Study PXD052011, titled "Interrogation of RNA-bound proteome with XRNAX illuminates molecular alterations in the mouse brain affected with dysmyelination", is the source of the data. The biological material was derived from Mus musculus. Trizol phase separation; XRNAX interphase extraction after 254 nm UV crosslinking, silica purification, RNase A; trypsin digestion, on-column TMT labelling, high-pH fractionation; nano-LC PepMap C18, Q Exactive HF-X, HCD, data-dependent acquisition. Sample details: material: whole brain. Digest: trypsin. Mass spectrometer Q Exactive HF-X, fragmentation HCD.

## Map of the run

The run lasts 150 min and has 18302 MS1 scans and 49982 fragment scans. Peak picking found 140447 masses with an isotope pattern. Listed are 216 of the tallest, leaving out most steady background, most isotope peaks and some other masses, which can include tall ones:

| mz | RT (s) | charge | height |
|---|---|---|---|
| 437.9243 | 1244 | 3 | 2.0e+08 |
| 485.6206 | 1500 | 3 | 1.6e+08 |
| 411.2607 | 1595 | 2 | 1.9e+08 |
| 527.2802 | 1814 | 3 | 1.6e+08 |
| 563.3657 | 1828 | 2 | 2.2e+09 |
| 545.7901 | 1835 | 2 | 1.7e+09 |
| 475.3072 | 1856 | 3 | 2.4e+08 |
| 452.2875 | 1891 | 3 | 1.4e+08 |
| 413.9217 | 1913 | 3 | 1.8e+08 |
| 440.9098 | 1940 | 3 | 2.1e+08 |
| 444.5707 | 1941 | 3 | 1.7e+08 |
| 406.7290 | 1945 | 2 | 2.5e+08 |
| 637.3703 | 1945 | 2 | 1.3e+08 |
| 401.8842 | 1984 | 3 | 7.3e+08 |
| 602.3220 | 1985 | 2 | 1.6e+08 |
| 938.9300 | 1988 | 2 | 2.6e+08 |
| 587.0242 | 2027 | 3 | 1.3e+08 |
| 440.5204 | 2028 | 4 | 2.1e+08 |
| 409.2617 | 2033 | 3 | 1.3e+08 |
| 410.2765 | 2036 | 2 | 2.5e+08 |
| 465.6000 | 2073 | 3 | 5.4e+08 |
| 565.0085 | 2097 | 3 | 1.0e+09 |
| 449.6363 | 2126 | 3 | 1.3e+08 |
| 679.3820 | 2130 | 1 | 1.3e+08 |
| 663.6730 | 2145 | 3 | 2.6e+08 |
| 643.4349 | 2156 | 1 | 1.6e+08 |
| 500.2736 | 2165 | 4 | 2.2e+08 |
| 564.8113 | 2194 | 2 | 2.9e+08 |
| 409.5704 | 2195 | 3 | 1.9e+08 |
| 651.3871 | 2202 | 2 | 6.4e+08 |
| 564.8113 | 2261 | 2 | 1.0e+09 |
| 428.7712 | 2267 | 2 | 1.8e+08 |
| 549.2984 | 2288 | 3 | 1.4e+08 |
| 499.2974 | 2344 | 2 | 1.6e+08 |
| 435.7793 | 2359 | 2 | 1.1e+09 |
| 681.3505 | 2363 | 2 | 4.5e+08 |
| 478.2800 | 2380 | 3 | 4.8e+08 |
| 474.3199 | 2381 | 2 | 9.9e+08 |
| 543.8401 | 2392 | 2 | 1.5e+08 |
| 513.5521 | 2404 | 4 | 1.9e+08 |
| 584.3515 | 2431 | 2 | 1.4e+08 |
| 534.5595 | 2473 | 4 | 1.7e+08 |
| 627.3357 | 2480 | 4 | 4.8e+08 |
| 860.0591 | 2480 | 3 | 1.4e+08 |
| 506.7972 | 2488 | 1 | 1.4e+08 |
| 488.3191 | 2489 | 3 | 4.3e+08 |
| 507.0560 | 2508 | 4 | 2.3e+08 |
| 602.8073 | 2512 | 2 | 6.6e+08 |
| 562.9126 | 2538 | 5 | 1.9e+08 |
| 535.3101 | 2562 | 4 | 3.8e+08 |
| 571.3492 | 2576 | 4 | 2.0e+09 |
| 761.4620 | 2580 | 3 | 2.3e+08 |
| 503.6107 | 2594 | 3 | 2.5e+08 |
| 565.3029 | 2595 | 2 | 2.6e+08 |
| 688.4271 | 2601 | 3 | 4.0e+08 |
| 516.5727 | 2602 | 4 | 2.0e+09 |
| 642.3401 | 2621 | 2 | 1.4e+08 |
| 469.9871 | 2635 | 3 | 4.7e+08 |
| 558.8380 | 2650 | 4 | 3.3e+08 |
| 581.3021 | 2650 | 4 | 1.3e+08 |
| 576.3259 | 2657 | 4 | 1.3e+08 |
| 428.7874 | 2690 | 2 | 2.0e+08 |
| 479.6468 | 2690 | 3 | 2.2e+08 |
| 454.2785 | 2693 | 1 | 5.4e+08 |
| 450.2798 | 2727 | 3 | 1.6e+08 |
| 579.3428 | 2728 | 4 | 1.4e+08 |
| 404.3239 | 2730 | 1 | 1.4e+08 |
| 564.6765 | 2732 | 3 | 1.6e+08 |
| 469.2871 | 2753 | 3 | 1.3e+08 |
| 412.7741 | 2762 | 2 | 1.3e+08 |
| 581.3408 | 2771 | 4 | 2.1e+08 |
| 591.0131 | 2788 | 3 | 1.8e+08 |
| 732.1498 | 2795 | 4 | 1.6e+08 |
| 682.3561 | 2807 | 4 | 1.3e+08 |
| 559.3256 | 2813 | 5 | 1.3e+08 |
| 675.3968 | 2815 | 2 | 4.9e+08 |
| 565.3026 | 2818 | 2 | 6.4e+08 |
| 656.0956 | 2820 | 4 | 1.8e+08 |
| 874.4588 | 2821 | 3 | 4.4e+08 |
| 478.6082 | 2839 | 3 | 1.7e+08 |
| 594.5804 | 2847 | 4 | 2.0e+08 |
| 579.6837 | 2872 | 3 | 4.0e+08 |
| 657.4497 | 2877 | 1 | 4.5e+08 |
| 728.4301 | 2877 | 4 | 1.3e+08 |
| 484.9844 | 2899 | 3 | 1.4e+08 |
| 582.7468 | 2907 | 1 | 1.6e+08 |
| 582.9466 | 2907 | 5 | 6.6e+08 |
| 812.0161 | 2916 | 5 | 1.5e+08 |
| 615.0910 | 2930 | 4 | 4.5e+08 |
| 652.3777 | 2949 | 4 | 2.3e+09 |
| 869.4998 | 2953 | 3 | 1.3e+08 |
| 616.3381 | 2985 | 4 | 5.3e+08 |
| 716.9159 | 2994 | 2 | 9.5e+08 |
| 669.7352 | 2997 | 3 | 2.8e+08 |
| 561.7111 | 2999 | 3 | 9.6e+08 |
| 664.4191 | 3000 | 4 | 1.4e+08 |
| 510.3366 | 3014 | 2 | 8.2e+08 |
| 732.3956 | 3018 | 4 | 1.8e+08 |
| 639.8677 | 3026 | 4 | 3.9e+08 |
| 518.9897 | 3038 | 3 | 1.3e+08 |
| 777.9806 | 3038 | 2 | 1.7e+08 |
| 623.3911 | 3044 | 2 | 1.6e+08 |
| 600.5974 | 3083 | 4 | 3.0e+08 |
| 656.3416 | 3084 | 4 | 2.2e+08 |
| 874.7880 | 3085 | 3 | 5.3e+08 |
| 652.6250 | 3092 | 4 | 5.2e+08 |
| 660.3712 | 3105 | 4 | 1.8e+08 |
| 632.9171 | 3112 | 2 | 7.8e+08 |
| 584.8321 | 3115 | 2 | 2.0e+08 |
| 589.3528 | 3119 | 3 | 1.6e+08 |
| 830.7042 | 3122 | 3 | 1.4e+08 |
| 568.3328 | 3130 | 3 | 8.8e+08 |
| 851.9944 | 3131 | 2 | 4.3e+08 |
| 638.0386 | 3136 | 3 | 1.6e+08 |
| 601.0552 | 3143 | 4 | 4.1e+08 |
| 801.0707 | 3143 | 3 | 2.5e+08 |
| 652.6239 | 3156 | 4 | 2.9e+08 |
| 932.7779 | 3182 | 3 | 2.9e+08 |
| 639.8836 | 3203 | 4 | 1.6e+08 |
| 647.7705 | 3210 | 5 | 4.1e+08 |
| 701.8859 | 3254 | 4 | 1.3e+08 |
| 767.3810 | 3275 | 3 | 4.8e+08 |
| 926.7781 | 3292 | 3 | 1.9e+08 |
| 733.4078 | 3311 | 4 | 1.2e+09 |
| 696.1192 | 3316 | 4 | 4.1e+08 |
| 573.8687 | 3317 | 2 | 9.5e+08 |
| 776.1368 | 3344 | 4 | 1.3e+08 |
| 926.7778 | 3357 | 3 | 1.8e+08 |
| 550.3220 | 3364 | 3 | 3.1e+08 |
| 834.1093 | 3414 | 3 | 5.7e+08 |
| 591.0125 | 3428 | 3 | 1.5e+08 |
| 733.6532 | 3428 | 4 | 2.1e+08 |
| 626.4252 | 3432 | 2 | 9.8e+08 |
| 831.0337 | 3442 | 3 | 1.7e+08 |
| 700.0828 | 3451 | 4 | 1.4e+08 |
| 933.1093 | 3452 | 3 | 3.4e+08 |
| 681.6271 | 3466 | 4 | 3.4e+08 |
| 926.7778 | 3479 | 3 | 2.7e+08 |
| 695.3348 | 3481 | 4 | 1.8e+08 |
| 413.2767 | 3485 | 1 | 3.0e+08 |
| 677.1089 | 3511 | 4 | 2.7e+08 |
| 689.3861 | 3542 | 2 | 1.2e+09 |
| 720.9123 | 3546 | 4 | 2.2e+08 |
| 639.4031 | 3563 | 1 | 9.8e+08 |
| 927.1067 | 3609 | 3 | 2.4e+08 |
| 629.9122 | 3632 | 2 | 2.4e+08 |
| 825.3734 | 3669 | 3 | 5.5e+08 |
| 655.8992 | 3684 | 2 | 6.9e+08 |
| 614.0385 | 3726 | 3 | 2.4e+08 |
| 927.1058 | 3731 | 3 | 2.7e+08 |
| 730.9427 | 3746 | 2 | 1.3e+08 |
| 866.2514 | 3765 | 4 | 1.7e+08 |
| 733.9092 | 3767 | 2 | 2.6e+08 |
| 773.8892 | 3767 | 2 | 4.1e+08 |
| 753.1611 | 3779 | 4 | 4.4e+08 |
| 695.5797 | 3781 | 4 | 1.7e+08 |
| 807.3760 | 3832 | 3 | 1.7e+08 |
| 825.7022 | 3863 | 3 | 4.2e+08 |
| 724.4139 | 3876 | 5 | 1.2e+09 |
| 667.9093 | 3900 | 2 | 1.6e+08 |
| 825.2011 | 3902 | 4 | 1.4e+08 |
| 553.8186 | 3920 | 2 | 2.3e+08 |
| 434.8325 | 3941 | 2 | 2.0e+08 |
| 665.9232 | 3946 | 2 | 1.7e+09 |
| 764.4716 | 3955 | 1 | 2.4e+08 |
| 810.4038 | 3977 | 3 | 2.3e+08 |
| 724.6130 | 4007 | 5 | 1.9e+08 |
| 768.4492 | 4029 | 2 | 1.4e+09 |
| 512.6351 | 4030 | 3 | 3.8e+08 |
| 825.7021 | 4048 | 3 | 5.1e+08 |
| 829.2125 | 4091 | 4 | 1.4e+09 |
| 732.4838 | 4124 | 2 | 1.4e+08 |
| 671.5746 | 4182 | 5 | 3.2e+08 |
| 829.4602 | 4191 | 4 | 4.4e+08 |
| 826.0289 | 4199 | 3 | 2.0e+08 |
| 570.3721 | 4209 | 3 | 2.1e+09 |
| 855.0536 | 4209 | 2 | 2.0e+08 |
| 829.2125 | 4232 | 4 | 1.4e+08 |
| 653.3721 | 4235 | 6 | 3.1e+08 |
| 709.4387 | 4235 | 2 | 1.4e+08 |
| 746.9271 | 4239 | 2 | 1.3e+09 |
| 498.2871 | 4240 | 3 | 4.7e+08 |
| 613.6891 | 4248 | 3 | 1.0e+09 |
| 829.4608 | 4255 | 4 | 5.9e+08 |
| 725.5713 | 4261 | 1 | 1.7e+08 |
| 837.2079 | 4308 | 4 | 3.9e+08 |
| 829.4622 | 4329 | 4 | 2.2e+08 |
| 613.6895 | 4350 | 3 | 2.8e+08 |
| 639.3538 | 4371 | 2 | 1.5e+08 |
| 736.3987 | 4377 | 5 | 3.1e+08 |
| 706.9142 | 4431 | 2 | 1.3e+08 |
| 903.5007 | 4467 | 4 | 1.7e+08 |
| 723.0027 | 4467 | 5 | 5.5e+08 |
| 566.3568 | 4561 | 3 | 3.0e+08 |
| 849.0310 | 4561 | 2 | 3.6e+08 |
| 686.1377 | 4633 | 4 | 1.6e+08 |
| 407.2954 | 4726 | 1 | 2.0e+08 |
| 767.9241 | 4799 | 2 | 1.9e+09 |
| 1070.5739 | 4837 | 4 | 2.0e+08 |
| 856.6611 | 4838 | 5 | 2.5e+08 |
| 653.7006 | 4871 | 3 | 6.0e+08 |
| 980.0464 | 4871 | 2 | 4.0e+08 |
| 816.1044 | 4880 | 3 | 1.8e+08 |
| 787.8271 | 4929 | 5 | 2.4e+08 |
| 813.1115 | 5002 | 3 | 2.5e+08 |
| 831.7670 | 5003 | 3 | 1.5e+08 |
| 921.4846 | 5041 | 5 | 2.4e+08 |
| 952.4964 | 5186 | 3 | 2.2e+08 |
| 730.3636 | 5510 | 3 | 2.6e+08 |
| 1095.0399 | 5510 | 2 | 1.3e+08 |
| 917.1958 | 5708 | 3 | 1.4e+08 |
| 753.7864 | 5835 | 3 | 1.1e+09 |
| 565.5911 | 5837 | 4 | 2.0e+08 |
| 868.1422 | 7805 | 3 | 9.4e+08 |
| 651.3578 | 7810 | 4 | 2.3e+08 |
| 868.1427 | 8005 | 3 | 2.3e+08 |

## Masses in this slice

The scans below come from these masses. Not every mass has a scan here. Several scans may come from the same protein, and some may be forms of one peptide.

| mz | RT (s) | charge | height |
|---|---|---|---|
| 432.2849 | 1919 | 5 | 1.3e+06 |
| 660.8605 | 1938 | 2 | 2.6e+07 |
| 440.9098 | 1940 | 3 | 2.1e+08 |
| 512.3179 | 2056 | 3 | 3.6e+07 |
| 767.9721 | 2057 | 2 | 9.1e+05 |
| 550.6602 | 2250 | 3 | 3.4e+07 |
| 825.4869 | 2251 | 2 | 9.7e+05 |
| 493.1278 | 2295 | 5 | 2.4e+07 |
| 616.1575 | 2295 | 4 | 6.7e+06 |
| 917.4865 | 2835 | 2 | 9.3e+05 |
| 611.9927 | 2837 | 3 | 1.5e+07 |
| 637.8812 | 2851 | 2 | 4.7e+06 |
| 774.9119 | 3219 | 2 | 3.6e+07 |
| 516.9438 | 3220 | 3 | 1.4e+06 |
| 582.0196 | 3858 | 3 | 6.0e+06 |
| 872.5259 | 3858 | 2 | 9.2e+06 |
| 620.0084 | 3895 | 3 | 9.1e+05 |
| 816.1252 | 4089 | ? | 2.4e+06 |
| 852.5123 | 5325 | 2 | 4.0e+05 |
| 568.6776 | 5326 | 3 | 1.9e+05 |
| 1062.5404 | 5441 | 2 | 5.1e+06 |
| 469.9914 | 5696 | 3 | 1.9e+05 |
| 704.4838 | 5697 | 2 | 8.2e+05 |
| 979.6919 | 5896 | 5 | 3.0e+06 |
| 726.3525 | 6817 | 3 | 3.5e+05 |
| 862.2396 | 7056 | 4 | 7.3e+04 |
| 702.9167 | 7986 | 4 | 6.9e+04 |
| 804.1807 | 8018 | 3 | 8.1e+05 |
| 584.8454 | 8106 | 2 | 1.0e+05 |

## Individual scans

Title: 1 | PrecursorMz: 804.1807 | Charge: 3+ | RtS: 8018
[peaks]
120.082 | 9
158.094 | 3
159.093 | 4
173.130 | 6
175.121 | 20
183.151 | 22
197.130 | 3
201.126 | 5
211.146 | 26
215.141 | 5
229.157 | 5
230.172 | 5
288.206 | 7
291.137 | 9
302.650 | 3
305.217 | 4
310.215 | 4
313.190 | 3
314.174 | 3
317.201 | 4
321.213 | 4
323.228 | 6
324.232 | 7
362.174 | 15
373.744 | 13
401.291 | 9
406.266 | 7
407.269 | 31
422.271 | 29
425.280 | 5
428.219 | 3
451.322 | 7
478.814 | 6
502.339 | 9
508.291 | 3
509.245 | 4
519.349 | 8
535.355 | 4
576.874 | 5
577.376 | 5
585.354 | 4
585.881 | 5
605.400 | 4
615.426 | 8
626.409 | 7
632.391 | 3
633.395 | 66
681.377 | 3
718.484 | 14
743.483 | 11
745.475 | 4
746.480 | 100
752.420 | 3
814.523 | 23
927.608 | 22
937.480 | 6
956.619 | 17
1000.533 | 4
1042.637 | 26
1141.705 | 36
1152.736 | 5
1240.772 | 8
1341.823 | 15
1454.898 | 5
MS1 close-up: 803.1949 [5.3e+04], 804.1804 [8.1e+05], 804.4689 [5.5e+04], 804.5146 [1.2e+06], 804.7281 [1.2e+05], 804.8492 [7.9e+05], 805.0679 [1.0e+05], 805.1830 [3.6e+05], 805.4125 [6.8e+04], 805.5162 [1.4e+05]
What it could be: {"(+304.21)-TINIPLLTVVDLAQLTLLR": "99%"}
From: Lysosome membrane protein 2 (Scarb2, O35114)
Identified fragments: 175.121 [y1] | 288.206 [y2] | 401.291 [y3] | 502.339 [y4] | 615.426 [y5] | 743.483 [y6] | 814.523 [y7] | 927.608 [y8] | 1042.637 [y9] | 1141.705 [y10] | 1240.772 [y11] | 1341.823 [y12] | 1454.898 [y13] | 406.266 [b1] | 519.349 [b2] | 633.395 [b3] | 746.480 [b4] | 956.619 [b6] | 158.094 [y1-NH3] | 1152.736 [b8-H2O] | 605.400 [a3] | 718.484 [a4] | 173.130 [TV-CO internal] | 183.151 [IP-CO internal] | 197.130 [LT-H2O internal] | 201.126 [TV internal] | 211.146 [IP internal] | 215.141 [LT internal] | 313.190 [LAQ internal] | 314.174 [VVD internal] | 324.232 [IPL internal] | 425.280 [PLLT internal] | 428.219 [DLAQ internal] | 305.217 [cleaved tag]

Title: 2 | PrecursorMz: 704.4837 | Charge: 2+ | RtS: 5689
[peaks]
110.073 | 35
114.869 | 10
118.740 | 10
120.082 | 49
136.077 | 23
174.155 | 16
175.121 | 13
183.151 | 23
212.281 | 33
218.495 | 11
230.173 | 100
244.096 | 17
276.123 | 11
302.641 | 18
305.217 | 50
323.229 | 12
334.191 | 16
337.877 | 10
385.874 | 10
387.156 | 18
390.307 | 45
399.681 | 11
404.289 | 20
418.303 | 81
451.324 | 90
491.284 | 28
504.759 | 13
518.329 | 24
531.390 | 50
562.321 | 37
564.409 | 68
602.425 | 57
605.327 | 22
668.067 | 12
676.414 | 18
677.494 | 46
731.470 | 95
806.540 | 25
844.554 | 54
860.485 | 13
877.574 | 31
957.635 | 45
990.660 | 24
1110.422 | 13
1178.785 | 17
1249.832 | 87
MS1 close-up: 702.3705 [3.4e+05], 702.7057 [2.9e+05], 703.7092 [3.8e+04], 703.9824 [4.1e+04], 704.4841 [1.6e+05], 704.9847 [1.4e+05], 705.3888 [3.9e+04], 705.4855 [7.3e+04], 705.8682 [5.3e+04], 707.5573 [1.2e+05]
What it could be: {"(+304.21)-LLAEILK(+304.21)": "99%"}
From: Leucine-rich PPR motif-containing protein, mitochondrial (Lrpprc, Q6PB66) (or a close relative)
Identified fragments: 451.324 [y1] | 564.409 [y2] | 677.494 [y3] | 806.540 [y4] | 877.574 [y5] | 990.660 [y6] | 418.303 [b1] | 531.390 [b2] | 602.425 [b3] | 731.470 [b4] | 844.554 [b5] | 957.635 [b6] | 390.307 [a1] | 305.217 [cleaved tag]

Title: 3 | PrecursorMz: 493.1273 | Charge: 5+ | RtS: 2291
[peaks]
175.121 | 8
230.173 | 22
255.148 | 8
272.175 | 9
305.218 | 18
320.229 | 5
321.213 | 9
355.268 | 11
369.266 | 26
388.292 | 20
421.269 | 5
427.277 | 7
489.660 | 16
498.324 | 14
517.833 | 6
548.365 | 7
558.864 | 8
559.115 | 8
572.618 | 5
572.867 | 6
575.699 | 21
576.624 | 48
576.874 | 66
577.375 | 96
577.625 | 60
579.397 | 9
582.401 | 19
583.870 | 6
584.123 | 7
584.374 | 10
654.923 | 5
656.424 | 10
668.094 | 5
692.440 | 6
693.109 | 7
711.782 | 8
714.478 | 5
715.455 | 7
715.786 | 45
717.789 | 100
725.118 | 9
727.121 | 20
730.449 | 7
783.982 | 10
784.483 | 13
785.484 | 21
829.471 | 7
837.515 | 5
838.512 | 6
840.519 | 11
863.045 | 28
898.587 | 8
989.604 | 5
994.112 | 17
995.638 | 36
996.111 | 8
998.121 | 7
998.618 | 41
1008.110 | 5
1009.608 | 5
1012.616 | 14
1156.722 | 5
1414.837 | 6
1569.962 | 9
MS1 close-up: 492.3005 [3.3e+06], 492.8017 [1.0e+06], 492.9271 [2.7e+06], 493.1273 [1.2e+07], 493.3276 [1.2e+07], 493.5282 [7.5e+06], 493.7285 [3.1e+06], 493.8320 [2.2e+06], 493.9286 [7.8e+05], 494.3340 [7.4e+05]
What it could be: {"(+304.21)-K(+304.21)PAEK(+304.21)PPPK(+304.21)PR": "99%"}
From: Hepatoma-derived growth factor-related protein 2 (Hdgfl2, Q3UMU9)
Identified fragments: 175.121 [y1] | 272.175 [y2] | 898.587 [y5] | 995.638 [y6] | 498.324 [y6 2+] | 714.478 [y7 2+] | 863.045 [y10 2+] | 575.699 [y10 3+] | 369.266 [b1 2+] | 517.833 [b4 2+] | 489.660 [b5 3+] | 255.148 [y2-NH3] | 305.218 [cleaved tag]

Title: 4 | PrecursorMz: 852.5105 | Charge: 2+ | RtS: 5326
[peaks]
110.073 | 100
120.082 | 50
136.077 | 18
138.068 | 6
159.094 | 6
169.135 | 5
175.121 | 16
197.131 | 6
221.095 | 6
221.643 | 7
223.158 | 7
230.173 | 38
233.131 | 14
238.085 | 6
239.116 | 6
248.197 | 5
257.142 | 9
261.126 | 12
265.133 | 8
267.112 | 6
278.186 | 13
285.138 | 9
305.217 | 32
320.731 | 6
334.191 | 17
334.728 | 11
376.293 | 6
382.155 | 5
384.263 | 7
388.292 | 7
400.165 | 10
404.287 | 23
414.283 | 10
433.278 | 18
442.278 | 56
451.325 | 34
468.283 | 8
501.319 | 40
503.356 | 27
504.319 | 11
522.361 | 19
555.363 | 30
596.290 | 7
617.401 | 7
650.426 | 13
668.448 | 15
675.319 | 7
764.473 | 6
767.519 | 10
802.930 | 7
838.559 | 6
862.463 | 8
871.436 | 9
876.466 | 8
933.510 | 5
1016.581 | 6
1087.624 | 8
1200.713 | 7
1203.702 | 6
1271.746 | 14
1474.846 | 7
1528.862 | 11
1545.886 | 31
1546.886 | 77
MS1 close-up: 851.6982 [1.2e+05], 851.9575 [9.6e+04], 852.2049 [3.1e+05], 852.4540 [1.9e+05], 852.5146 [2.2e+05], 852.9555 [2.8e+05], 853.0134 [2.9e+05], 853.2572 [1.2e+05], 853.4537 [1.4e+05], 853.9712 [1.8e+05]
What it could be: {"(+304.21)-QALASSILDQVVR": "90%"}
From: Large ribosomal subunit protein mL65 (Mrps30, Q9D0G0)
Identified fragments: 175.121 [y1] | 501.319 [y4] | 1016.581 [y9] | 1087.624 [y10] | 1200.713 [y11] | 1271.746 [y12] | 433.278 [b1] | 504.319 [b2] | 617.401 [b3] | 1203.702 [b9] | 305.217 [cleaved tag]

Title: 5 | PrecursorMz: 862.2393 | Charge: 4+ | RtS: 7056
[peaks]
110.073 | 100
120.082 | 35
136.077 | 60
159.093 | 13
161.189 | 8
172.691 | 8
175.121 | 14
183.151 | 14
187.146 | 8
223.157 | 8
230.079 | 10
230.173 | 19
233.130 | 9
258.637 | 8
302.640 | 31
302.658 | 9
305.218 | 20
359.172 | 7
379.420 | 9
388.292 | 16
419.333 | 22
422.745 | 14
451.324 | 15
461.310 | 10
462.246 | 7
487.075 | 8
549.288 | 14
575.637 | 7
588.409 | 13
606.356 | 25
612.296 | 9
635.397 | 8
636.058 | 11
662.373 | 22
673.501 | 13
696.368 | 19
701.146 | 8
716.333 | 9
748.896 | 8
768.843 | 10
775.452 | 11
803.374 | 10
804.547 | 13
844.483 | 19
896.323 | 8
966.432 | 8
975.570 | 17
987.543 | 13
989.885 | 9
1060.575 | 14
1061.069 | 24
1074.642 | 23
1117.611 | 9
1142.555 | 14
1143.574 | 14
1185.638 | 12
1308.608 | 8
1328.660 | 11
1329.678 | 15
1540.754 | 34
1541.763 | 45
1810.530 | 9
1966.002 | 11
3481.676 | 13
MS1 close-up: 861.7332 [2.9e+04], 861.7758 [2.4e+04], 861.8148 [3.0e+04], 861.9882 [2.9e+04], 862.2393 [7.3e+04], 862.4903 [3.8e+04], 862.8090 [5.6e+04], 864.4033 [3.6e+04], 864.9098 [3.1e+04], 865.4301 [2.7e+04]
What it could be: {"(+304.21)-DEILSLVHIFK(+304.21)PDVSPNFGLFYER via the M+2 peak": "90%"}
From: Lysosome membrane protein 2 (Scarb2, O35114)
Identified fragments: 175.121 [y1] | 1142.555 [y9] | 1328.660 [y11] | 1540.754 [y13] | 1060.575 [y15 2+] | 1185.638 [y17 2+] | 549.288 [b2] | 662.373 [b3] | 775.452 [b4] | 975.570 [b6] | 1074.642 [b7] | 606.356 [b8 2+] | 635.397 [b11 3+] | 844.483 [b5-H2O] | 359.172 [PNF internal] | 110.073 [immonium H] | 120.082 [immonium F] | 136.077 [immonium Y] | 305.218 [cleaved tag] | 1061.069 [y15 2+ isotope] | 1541.763 [y13 isotope]

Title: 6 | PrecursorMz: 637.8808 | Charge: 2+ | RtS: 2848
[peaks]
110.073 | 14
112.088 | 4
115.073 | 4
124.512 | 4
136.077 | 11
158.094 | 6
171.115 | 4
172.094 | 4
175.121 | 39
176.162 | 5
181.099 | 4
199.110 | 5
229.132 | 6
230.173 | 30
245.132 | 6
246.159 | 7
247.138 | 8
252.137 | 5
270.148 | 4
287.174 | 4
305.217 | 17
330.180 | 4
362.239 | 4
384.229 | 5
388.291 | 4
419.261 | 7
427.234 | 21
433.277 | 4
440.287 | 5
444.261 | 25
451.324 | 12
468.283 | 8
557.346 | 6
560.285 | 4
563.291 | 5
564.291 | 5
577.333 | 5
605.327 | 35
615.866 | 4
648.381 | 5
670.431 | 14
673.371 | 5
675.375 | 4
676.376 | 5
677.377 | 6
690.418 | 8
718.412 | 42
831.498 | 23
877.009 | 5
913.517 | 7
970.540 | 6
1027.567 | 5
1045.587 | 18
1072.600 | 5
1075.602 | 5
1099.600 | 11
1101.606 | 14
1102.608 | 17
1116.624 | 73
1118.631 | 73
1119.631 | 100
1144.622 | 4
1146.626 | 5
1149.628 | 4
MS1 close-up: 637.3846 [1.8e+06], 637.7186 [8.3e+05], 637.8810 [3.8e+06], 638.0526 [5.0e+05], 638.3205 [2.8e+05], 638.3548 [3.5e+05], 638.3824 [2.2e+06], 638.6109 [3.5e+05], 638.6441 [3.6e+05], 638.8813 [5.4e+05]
What it could be: {"(+304.21)-GGGQ(+0.98)IIPTAR": "98%"}
From: Elongation factor 2 (Eef2, P58252) (or a close relative)
Identified fragments: 175.121 [y1] | 246.159 [y2] | 444.261 [y4] | 557.346 [y5] | 670.431 [y6] | 913.517 [y9] | 362.239 [b1] | 419.261 [b2] | 605.327 [b4] | 718.412 [b5] | 831.498 [b6] | 158.094 [y1-NH3] | 229.132 [y2-NH3] | 330.180 [y3-NH3] | 427.234 [y4-NH3] | 577.333 [a4] | 690.418 [a5] | 252.137 [PTA-H2O internal] | 270.148 [PTA internal] | 112.088 [immonium R-NH3] | 305.217 [cleaved tag]

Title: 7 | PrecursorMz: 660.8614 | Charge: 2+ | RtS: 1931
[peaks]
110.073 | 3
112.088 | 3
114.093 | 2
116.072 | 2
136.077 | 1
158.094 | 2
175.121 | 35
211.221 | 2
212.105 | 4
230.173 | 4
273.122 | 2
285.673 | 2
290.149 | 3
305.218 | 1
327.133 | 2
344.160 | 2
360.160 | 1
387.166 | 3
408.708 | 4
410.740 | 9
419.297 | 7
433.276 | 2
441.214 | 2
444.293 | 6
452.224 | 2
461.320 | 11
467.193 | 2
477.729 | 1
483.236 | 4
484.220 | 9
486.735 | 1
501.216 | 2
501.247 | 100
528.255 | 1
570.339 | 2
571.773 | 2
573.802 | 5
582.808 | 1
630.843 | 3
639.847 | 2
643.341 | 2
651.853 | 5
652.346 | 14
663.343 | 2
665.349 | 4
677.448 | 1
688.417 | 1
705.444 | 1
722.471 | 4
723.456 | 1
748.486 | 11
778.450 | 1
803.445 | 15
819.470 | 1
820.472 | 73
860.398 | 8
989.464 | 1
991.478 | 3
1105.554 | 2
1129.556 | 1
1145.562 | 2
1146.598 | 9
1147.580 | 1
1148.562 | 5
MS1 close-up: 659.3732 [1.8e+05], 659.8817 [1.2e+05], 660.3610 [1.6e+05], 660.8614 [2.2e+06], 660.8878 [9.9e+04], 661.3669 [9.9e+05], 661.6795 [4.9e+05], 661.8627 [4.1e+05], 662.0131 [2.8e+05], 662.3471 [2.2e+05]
What it could be: {"(+304.21)-RPFDPNDR": "95%"}
From: Serine/arginine-rich splicing factor 7 (Srsf7, Q8BL97)
Identified fragments: 175.121 [y1] | 290.149 [y2] | 501.247 [y4] | 860.398 [y7] | 461.320 [b1] | 705.444 [b3] | 820.472 [b4] | 410.740 [b4 2+] | 1146.598 [b7] | 573.802 [b7 2+] | 158.094 [y1-NH3] | 273.122 [y2-NH3] | 387.166 [y3-NH3] | 483.236 [y4-H2O] | 484.220 [y4-NH3] | 688.417 [b3-NH3] | 803.445 [b4-NH3] | 677.448 [a3] | 651.853 [precursor-H2O 2+] | 652.346 [precursor-NH3 2+] | 212.105 [PN internal] | 327.133 [DPN internal] | 360.160 [PFD internal] | 112.088 [immonium R-NH3] | 305.218 [cleaved tag]

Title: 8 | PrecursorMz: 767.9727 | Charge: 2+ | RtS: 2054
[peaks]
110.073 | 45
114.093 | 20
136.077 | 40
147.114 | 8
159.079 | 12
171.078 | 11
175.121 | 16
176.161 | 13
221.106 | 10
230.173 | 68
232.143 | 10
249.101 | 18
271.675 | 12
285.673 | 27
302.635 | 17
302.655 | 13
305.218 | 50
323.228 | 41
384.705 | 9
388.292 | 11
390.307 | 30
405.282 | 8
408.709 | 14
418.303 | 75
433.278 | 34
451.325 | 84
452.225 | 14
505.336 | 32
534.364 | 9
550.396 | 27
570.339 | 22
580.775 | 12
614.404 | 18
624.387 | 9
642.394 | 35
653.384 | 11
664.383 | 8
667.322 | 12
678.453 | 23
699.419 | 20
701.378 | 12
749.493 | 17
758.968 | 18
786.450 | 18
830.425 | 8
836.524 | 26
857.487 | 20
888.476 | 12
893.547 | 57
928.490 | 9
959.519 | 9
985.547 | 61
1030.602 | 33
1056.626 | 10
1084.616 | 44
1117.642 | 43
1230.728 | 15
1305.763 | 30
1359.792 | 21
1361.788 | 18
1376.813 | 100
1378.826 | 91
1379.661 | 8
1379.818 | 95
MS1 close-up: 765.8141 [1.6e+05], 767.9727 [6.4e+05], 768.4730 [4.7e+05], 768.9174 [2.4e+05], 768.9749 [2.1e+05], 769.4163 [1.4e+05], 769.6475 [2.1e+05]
What it could be: {"(+304.21)-LSHGSAQVK(+304.21)": "99%"}
From: Hemoglobin subunit alpha (HBA, P01966, Bos taurus) (or a close relative), a common contaminant
Identified fragments: 451.325 [y1] | 550.396 [y2] | 678.453 [y3] | 749.493 [y4] | 836.524 [y5] | 893.547 [y6] | 1030.602 [y7] | 1117.642 [y8] | 418.303 [b1] | 505.336 [b2] | 642.394 [b3] | 699.419 [b4] | 786.450 [b5] | 857.487 [b6] | 985.547 [b7] | 1084.616 [b8] | 624.387 [b3-H2O] | 390.307 [a1] | 614.404 [a3] | 1056.626 [a8] | 758.968 [precursor-H2O 2+] | 159.079 [SA internal] | 110.073 [immonium H] | 305.218 [cleaved tag]

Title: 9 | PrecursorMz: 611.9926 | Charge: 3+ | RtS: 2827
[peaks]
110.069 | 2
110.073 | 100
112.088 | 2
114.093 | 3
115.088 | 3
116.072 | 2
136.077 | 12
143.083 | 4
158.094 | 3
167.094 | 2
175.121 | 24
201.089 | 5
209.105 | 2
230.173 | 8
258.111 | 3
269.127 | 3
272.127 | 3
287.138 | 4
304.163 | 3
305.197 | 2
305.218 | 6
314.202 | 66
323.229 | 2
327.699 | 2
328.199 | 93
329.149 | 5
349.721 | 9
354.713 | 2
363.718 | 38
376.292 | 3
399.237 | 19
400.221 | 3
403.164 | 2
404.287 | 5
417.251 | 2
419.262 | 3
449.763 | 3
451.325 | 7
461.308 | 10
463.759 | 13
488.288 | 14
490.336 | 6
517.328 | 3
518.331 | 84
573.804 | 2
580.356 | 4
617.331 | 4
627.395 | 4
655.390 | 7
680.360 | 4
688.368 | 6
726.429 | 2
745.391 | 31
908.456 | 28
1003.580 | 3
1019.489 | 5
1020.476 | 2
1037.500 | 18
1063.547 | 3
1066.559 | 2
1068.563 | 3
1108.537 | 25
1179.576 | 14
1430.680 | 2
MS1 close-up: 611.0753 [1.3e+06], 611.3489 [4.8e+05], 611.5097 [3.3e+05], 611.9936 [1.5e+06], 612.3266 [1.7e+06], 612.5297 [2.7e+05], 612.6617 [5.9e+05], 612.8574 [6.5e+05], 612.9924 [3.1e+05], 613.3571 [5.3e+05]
What it could be: {"(+304.21)-VGGHAAEYGAEALER": "99%"}
From: Hemoglobin subunit alpha (HBA, P01966, Bos taurus) (or a close relative), a common contaminant
Identified fragments: 175.121 [y1] | 304.163 [y2] | 417.251 [y3] | 488.288 [y4] | 617.331 [y5] | 688.368 [y6] | 745.391 [y7] | 908.456 [y8] | 1037.500 [y9] | 1108.537 [y10] | 1179.576 [y11] | 1430.680 [y14] | 404.287 [b1] | 461.308 [b2] | 518.331 [b3] | 655.390 [b4] | 328.199 [b4 2+] | 726.429 [b5] | 363.718 [b5 2+] | 399.237 [b6 2+] | 463.759 [b7 2+] | 573.804 [b9 2+] | 158.094 [y1-NH3] | 287.138 [y2-NH3] | 400.221 [y3-NH3] | 1019.489 [y9-H2O] | 1020.476 [y9-NH3] | 354.713 [b5-H2O 2+] | 376.292 [a1] | 490.336 [a3] | 627.395 [a4] | 115.088 [AA-CO internal] | 143.083 [AA internal] | 201.089 [AE internal] | 209.105 [HA internal] | 258.111 [GAE internal] | 272.127 [AAE internal] | 329.149 [GAEA internal] | 110.073 [immonium H] | 112.088 [immonium R-NH3] | 136.077 [immonium Y] | 305.218 [cleaved tag]

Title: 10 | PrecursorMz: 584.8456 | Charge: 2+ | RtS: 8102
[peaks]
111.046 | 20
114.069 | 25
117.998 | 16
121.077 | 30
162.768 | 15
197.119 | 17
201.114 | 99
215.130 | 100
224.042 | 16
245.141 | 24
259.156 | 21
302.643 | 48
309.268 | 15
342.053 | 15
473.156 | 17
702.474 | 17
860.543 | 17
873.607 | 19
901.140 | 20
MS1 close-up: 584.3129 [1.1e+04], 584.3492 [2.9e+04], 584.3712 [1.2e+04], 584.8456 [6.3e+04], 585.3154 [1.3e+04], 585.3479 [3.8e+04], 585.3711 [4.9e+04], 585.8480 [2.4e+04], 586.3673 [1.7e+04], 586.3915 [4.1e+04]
What it could be: no reliable match

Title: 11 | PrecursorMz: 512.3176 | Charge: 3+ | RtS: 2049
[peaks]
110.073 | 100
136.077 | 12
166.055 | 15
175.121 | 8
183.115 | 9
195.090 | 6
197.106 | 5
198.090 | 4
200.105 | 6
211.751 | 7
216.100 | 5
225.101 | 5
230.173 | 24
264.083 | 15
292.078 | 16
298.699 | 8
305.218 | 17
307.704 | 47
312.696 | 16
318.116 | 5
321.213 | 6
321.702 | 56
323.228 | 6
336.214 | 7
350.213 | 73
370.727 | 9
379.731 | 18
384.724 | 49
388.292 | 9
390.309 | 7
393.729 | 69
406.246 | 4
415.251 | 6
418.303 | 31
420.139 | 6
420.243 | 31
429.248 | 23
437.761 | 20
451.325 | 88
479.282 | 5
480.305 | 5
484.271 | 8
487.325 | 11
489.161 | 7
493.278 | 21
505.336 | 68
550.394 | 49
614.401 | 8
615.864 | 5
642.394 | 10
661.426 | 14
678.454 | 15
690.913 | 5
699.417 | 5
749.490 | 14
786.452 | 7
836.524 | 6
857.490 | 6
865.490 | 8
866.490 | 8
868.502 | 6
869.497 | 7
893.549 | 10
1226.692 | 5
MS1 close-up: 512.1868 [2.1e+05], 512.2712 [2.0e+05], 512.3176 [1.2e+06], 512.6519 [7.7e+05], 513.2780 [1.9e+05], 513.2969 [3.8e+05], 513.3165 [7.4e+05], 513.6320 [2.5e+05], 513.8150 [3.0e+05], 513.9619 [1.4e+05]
The same neutral mass as scan 8, at another charge and at about the same time. Recurring here: scan 8's b5, b6, y1, y2, y3, y4, y5 and y6.
What it could be: {"(+304.21)-LSHGSAQVK(+304.21)": "99%"}
From: Hemoglobin subunit alpha (HBA, P01966, Bos taurus) (or a close relative), a common contaminant
Identified fragments: 451.325 [y1] | 550.394 [y2] | 678.454 [y3] | 749.490 [y4] | 836.524 [y5] | 893.549 [y6] | 418.303 [b1] | 505.336 [b2] | 642.394 [b3] | 321.702 [b3 2+] | 699.417 [b4] | 350.213 [b4 2+] | 786.452 [b5] | 393.729 [b5 2+] | 857.490 [b6] | 429.248 [b6 2+] | 493.278 [b7 2+] | 661.426 [y3-NH3] | 487.325 [b2-H2O] | 312.696 [b3-H2O 2+] | 384.724 [b5-H2O 2+] | 420.243 [b6-H2O 2+] | 484.271 [b7-H2O 2+] | 390.309 [a1] | 614.401 [a3] | 195.090 [HG internal] | 197.106 [SH-CO internal] | 198.090 [GSA-H2O internal] | 200.105 [AQ internal] | 216.100 [GSA internal] | 225.101 [SH internal] | 110.073 [immonium H] | 305.218 [cleaved tag]

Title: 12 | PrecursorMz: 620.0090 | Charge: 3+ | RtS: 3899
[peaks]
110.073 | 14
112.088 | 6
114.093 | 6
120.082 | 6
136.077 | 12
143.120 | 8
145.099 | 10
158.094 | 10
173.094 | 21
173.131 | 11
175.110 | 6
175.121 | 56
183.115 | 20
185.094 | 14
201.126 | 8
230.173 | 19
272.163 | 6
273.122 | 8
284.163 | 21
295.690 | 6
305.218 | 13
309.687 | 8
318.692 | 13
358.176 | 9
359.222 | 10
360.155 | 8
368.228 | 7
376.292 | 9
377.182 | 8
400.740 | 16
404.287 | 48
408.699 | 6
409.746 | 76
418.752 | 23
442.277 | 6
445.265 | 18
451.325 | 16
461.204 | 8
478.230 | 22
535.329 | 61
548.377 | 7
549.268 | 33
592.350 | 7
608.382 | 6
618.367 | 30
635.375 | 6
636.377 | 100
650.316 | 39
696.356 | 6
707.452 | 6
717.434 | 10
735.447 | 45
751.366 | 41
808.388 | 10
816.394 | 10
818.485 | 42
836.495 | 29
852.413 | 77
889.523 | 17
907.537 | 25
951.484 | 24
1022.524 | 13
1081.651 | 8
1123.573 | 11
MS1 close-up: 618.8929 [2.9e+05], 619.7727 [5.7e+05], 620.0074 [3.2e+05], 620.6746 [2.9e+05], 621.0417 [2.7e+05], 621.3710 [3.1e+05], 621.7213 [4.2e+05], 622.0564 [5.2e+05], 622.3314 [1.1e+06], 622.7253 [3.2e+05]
What it could be: {"(+304.21)-VMTVTAVTTTATSDR": "99%"}
From: Hepatoma-derived growth factor-related protein 2 (Hdgfl2, Q3UMU9)
Identified fragments: 175.121 [y1] | 377.182 [y3] | 478.230 [y4] | 549.268 [y5] | 650.316 [y6] | 751.366 [y7] | 852.413 [y8] | 951.484 [y9] | 1022.524 [y10] | 1123.573 [y11] | 404.287 [b1] | 535.329 [b2] | 636.377 [b3] | 735.447 [b4] | 836.495 [b5] | 907.537 [b6] | 158.094 [y1-NH3] | 273.122 [y2-NH3] | 360.155 [y3-NH3] | 461.204 [y4-NH3] | 618.367 [b3-H2O] | 717.434 [b4-H2O] | 818.485 [b5-H2O] | 889.523 [b6-H2O] | 376.292 [a1] | 608.382 [a3] | 707.452 [a4] | 145.099 [TA-CO internal] | 173.094 [TA internal] | 173.131 [TV-CO internal] | 183.115 [TV-H2O internal] | 201.126 [TV internal] | 272.163 [VTA internal] | 112.088 [immonium R-NH3] | 305.218 [cleaved tag]

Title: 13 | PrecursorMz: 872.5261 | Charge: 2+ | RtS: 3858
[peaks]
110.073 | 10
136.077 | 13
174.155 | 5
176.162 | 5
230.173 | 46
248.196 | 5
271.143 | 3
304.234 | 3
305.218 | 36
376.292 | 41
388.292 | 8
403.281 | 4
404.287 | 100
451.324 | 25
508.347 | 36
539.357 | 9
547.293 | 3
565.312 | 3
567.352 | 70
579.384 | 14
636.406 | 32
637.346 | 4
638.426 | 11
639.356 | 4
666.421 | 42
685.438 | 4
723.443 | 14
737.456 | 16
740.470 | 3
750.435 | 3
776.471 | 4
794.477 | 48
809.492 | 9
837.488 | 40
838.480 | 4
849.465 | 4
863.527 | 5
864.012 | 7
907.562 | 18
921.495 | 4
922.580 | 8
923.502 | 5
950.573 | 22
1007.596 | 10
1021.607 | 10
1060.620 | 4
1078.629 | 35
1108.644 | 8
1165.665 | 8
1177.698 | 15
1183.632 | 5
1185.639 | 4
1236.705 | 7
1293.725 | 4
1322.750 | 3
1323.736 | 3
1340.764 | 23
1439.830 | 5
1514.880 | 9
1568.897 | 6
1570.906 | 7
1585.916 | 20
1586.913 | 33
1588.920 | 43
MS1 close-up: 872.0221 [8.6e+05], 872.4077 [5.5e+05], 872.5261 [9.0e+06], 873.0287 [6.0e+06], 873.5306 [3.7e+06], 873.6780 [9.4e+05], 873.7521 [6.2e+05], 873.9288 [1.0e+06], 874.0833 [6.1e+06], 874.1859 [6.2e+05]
What it could be: {"(+304.21)-VYVGNLGTGAGK(+304.21)": "99%"}
From: Serine/arginine-rich splicing factor 7 (Srsf7, Q8BL97)
Identified fragments: 451.324 [y1] | 508.347 [y2] | 579.384 [y3] | 636.406 [y4] | 737.456 [y5] | 794.477 [y6] | 907.562 [y7] | 1021.607 [y8] | 1078.629 [y9] | 1177.698 [y10] | 1340.764 [y11] | 404.287 [b1] | 567.352 [b2] | 666.421 [b3] | 723.443 [b4] | 837.488 [b5] | 950.573 [b6] | 1007.596 [b7] | 1108.644 [b8] | 1165.665 [b9] | 1236.705 [b10] | 1293.725 [b11] | 776.471 [y6-H2O] | 1060.620 [y9-H2O] | 1322.750 [y11-H2O] | 1323.736 [y11-NH3] | 376.292 [a1] | 539.357 [a2] | 638.426 [a3] | 809.492 [a5] | 922.580 [a6] | 863.527 [precursor-H2O 2+] | 864.012 [precursor-NH3 2+] | 271.143 [VGN internal] | 136.077 [immonium Y] | 305.218 [cleaved tag]

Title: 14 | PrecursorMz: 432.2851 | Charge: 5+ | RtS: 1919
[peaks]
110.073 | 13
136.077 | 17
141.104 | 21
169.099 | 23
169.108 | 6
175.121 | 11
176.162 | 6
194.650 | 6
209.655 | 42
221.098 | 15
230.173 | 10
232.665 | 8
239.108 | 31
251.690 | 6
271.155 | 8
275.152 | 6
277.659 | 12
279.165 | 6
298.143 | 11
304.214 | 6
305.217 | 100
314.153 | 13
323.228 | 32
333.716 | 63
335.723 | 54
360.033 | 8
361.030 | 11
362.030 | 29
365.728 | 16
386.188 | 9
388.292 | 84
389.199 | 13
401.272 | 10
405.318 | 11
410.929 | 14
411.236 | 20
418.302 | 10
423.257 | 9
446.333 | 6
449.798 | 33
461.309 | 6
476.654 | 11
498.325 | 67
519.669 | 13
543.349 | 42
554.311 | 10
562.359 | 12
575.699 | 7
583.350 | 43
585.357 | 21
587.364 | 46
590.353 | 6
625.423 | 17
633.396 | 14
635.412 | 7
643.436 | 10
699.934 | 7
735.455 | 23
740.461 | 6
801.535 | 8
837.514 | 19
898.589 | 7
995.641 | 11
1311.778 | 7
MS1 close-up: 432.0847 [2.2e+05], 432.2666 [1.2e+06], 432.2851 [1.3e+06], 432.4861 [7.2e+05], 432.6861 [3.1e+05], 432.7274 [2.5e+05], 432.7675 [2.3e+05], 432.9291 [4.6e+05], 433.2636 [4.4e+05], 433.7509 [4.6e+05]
Compared with scan 3, the neutral mass is about 304.21 Da lighter. The peaks in common include scan 3's y1, y5, y6, y6 2+ and y10 3+. Shifted by that mass, divided by the ion's charge: that scan's b4 2+ to 365.728.
What it could be: {"K(+304.21)PAEK(+304.21)PPPK(+304.21)PR": "95%"}
From: Hepatoma-derived growth factor-related protein 2 (Hdgfl2, Q3UMU9)
Identified fragments: 175.121 [y1] | 801.535 [y4] | 401.272 [y4 2+] | 898.589 [y5] | 449.798 [y5 2+] | 995.641 [y6] | 498.325 [y6 2+] | 476.654 [y7 3+] | 519.669 [y8 3+] | 543.349 [y9 3+] | 575.699 [y10 3+] | 365.728 [b4 2+] | 405.318 [a1] | 305.217 [cleaved tag]

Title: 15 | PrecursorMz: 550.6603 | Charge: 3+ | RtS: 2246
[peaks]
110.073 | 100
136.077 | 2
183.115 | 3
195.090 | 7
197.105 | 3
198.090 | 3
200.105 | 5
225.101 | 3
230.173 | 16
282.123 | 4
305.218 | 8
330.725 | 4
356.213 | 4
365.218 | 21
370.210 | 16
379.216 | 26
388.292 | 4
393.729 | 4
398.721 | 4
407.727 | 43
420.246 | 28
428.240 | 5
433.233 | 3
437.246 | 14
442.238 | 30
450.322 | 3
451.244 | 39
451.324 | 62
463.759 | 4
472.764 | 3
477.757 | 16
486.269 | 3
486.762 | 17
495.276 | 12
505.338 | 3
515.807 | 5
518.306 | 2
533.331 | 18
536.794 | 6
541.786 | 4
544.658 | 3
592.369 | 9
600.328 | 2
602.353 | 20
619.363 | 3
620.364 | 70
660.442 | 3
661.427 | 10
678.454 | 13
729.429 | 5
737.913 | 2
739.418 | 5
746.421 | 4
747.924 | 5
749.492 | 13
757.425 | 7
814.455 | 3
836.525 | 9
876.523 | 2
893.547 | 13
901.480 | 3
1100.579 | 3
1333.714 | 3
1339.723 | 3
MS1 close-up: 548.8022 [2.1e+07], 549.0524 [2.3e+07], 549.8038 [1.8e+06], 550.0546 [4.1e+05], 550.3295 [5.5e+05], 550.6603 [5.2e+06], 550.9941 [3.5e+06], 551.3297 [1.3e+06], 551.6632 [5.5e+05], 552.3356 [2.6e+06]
Relative to scan 11, the neutral mass is about 115.03 Da heavier. Recurring here: that scan's y1, y3, y4, y5 and y6. Moved by the same mass, divided by the ion's charge: scan 11's b1 to 533.331 (b2 here), b2 to 620.364 (b3 here), b3 to 757.425 (b4 here), b3 2+ to 379.216 (b4 2+ here), b4 2+ to 407.727 (b5 2+ here).
What it could be: {"(+304.21)-DLSHGSAQVK(+304.21)": "99%"}
From: Hemoglobin subunit alpha (HBA, P01966, Bos taurus) (or a close relative), a common contaminant
Identified fragments: 451.324 [y1] | 678.454 [y3] | 749.492 [y4] | 836.525 [y5] | 893.547 [y6] | 515.807 [y7 2+] | 420.246 [b1] | 533.331 [b2] | 620.364 [b3] | 757.425 [b4] | 379.216 [b4 2+] | 407.727 [b5 2+] | 901.480 [b6] | 451.244 [b6 2+] | 486.762 [b7 2+] | 1100.579 [b8] | 600.328 [b9 2+] | 660.442 [y3-H2O] | 661.427 [y3-NH3] | 876.523 [y6-NH3] | 602.353 [b3-H2O] | 739.418 [b4-H2O] | 370.210 [b4-H2O 2+] | 398.721 [b5-H2O 2+] | 442.238 [b6-H2O 2+] | 477.757 [b7-H2O 2+] | 541.786 [b8-H2O 2+] | 505.338 [a2] | 592.369 [a3] | 729.429 [a4] | 544.658 [precursor-H2O 3+] | 195.090 [HG internal] | 197.105 [SH-CO internal] | 200.105 [AQ internal] | 225.101 [SH internal] | 282.123 [SHG internal] | 110.073 [immonium H] | 305.218 [cleaved tag]

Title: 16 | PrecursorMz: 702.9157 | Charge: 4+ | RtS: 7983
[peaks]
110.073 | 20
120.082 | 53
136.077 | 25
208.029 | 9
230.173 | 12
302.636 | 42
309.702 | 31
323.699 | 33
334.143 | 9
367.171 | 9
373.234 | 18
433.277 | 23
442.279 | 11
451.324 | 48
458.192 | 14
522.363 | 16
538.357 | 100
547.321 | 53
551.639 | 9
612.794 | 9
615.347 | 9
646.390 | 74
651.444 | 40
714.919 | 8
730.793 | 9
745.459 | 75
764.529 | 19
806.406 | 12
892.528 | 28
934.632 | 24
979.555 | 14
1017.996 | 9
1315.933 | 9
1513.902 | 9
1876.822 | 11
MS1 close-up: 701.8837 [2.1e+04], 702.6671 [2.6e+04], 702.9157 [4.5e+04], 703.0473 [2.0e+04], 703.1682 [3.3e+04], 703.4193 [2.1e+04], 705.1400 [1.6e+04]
What it could be: {"(+304.21)-QNVVFSSETYSTLIGLLLSK(+304.21) via the M+1 peak": "99%"}
From: Leucine-rich PPR motif-containing protein, mitochondrial (Lrpprc, Q6PB66)
Identified fragments: 451.324 [y1] | 538.357 [y2] | 651.444 [y3] | 764.529 [y4] | 934.632 [y6] | 433.277 [b1] | 547.321 [b2] | 646.390 [b3] | 745.459 [b4] | 892.528 [b5] | 979.555 [b6] | 120.082 [immonium F] | 136.077 [immonium Y]

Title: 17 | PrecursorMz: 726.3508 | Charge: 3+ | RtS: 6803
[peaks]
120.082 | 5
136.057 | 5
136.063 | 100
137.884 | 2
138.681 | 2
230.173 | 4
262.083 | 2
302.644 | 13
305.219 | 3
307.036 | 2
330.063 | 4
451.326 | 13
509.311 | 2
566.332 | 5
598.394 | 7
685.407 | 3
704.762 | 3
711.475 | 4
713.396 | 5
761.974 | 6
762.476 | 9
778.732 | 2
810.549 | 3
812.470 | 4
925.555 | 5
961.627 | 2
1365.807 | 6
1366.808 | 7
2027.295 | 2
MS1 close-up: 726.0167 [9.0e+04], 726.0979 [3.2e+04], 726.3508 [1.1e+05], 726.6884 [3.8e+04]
What it could be: unassigned

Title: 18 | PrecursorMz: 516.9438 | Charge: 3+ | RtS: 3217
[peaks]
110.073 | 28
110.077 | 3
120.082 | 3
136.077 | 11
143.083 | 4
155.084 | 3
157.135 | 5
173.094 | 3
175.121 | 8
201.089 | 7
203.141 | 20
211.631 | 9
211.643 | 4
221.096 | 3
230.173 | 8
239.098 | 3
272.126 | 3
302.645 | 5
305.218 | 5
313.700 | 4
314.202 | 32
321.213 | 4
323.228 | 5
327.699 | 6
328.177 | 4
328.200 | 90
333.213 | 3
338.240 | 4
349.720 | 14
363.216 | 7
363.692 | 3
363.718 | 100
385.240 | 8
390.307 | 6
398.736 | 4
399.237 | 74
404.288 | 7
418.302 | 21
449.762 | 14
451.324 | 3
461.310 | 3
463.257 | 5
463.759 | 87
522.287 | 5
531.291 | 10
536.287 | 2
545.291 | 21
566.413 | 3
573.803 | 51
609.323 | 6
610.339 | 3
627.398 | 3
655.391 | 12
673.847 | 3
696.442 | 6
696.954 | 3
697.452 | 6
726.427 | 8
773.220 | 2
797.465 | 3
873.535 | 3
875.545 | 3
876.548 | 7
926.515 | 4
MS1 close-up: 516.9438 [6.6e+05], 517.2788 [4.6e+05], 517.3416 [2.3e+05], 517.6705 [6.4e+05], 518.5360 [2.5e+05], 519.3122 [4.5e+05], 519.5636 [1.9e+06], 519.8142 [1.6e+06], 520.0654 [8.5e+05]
Relative to scan 9, this peptide measures about 285.15 Da lighter. Shared peaks include scan 9's b2, b4, b4 2+, b5, b5 2+, b6 2+, b7 2+ and b9 2+. Moved by the same mass: scan 9's y4 to 203.141 (y2 here).
What it could be: {"(+304.21)-VGGHAAEYGAEAL": "99%"}
From: Hemoglobin subunit alpha (HBA, P01966, Bos taurus) (or a close relative), a common contaminant
Identified fragments: 203.141 [y2] | 404.288 [b1] | 461.310 [b2] | 655.391 [b4] | 328.200 [b4 2+] | 726.427 [b5] | 363.718 [b5 2+] | 797.465 [b6] | 399.237 [b6 2+] | 926.515 [b7] | 463.759 [b7 2+] | 545.291 [b8 2+] | 573.803 [b9 2+] | 609.323 [b10 2+] | 673.847 [b11 2+] | 536.287 [b8-H2O 2+] | 627.398 [a4] | 143.083 [AA internal] | 173.094 [AE-CO internal] | 201.089 [AE internal] | 221.096 [YG internal] | 272.126 [AAE internal] | 110.073 [immonium H] | 136.077 [immonium Y] | 305.218 [cleaved tag]

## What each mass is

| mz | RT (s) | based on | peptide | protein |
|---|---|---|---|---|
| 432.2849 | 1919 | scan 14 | K(+304.21)PAEK(+304.21)PPPK(+304.21)PR | Hdgfl2 |
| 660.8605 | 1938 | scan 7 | (+304.21)-RPFDPNDR | Srsf7 |
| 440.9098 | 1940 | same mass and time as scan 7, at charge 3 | (+304.21)-RPFDPNDR | Srsf7 |
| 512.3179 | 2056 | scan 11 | (+304.21)-LSHGSAQVK(+304.21) | HBA of Bos taurus (or a close relative), a contaminant |
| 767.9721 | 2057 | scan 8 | (+304.21)-LSHGSAQVK(+304.21) | HBA of Bos taurus (or a close relative), a contaminant |
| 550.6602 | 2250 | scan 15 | (+304.21)-DLSHGSAQVK(+304.21) | HBA of Bos taurus (or a close relative), a contaminant |
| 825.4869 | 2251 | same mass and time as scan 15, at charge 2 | (+304.21)-DLSHGSAQVK(+304.21) | HBA of Bos taurus (or a close relative), a contaminant |
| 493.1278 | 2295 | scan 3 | (+304.21)-K(+304.21)PAEK(+304.21)PPPK(+304.21)PR | Hdgfl2 |
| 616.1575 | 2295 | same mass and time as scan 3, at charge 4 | (+304.21)-K(+304.21)PAEK(+304.21)PPPK(+304.21)PR | Hdgfl2 |
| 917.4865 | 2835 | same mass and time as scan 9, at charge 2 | (+304.21)-VGGHAAEYGAEALER | HBA of Bos taurus (or a close relative), a contaminant |
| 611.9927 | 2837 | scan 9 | (+304.21)-VGGHAAEYGAEALER | HBA of Bos taurus (or a close relative), a contaminant |
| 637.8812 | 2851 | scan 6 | (+304.21)-GGGQ(+0.98)IIPTAR | Eef2 (or a close relative) |
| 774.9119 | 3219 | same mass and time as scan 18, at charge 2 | (+304.21)-VGGHAAEYGAEAL | HBA of Bos taurus (or a close relative), a contaminant |
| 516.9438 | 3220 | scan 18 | (+304.21)-VGGHAAEYGAEAL | HBA of Bos taurus (or a close relative), a contaminant |
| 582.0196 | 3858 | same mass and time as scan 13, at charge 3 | (+304.21)-VYVGNLGTGAGK(+304.21) | Srsf7 |
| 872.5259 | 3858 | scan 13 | (+304.21)-VYVGNLGTGAGK(+304.21) | Srsf7 |
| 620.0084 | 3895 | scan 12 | (+304.21)-VMTVTAVTTTATSDR | Hdgfl2 |
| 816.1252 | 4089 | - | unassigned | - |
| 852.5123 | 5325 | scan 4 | (+304.21)-QALASSILDQVVR | Mrps30 |
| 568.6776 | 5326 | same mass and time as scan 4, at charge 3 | (+304.21)-QALASSILDQVVR | Mrps30 |
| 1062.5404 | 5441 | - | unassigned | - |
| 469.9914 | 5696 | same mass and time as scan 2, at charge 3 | (+304.21)-LLAEILK(+304.21) | Lrpprc (or a close relative) |
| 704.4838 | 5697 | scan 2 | (+304.21)-LLAEILK(+304.21) | Lrpprc (or a close relative) |
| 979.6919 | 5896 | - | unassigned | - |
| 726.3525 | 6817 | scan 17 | unassigned | - |
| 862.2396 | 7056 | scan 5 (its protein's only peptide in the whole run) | (+304.21)-DEILSLVHIFK(+304.21)PDVSPNFGLFYER via the M+2 peak | Scarb2 (rests on one peptide) |
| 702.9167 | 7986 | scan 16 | (+304.21)-QNVVFSSETYSTLIGLLLSK(+304.21) via the M+1 peak | Lrpprc |
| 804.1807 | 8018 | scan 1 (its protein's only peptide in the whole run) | (+304.21)-TINIPLLTVVDLAQLTLLR | Scarb2 (rests on one peptide) |
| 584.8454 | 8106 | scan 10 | unassigned | - |

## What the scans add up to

- Scans 1 and 5: 2 peptides of Lysosome membrane protein 2 (Scarb2, O35114). These scans cover residues 135-153 and 182-205 of its 478 residues.
- Scans 2 and 16: 2 peptides of Leucine-rich PPR motif-containing protein, mitochondrial (Lrpprc, Q6PB66). These scans cover residues 994-1000 and 1060-1079 of its 1392 residues. 1 of the peptides could also come from a close relative.
- Scans 3, 12 and 14: 2 peptides of Hepatoma-derived growth factor-related protein 2 (Hdgfl2, Q3UMU9). These scans cover residues 125-139 and 280-290 of its 669 residues.
- Scans 7 and 13: 2 peptides of Serine/arginine-rich splicing factor 7 (Srsf7, Q8BL97). These scans cover residues 42-53 and 127-134 of its 267 residues.
- Scans 8, 9, 11, 15 and 18: 4 peptides of Hemoglobin subunit alpha (HBA, P01966, Bos taurus), a common contaminant. These scans cover residues 18-32 and 48-57 of its 142 residues.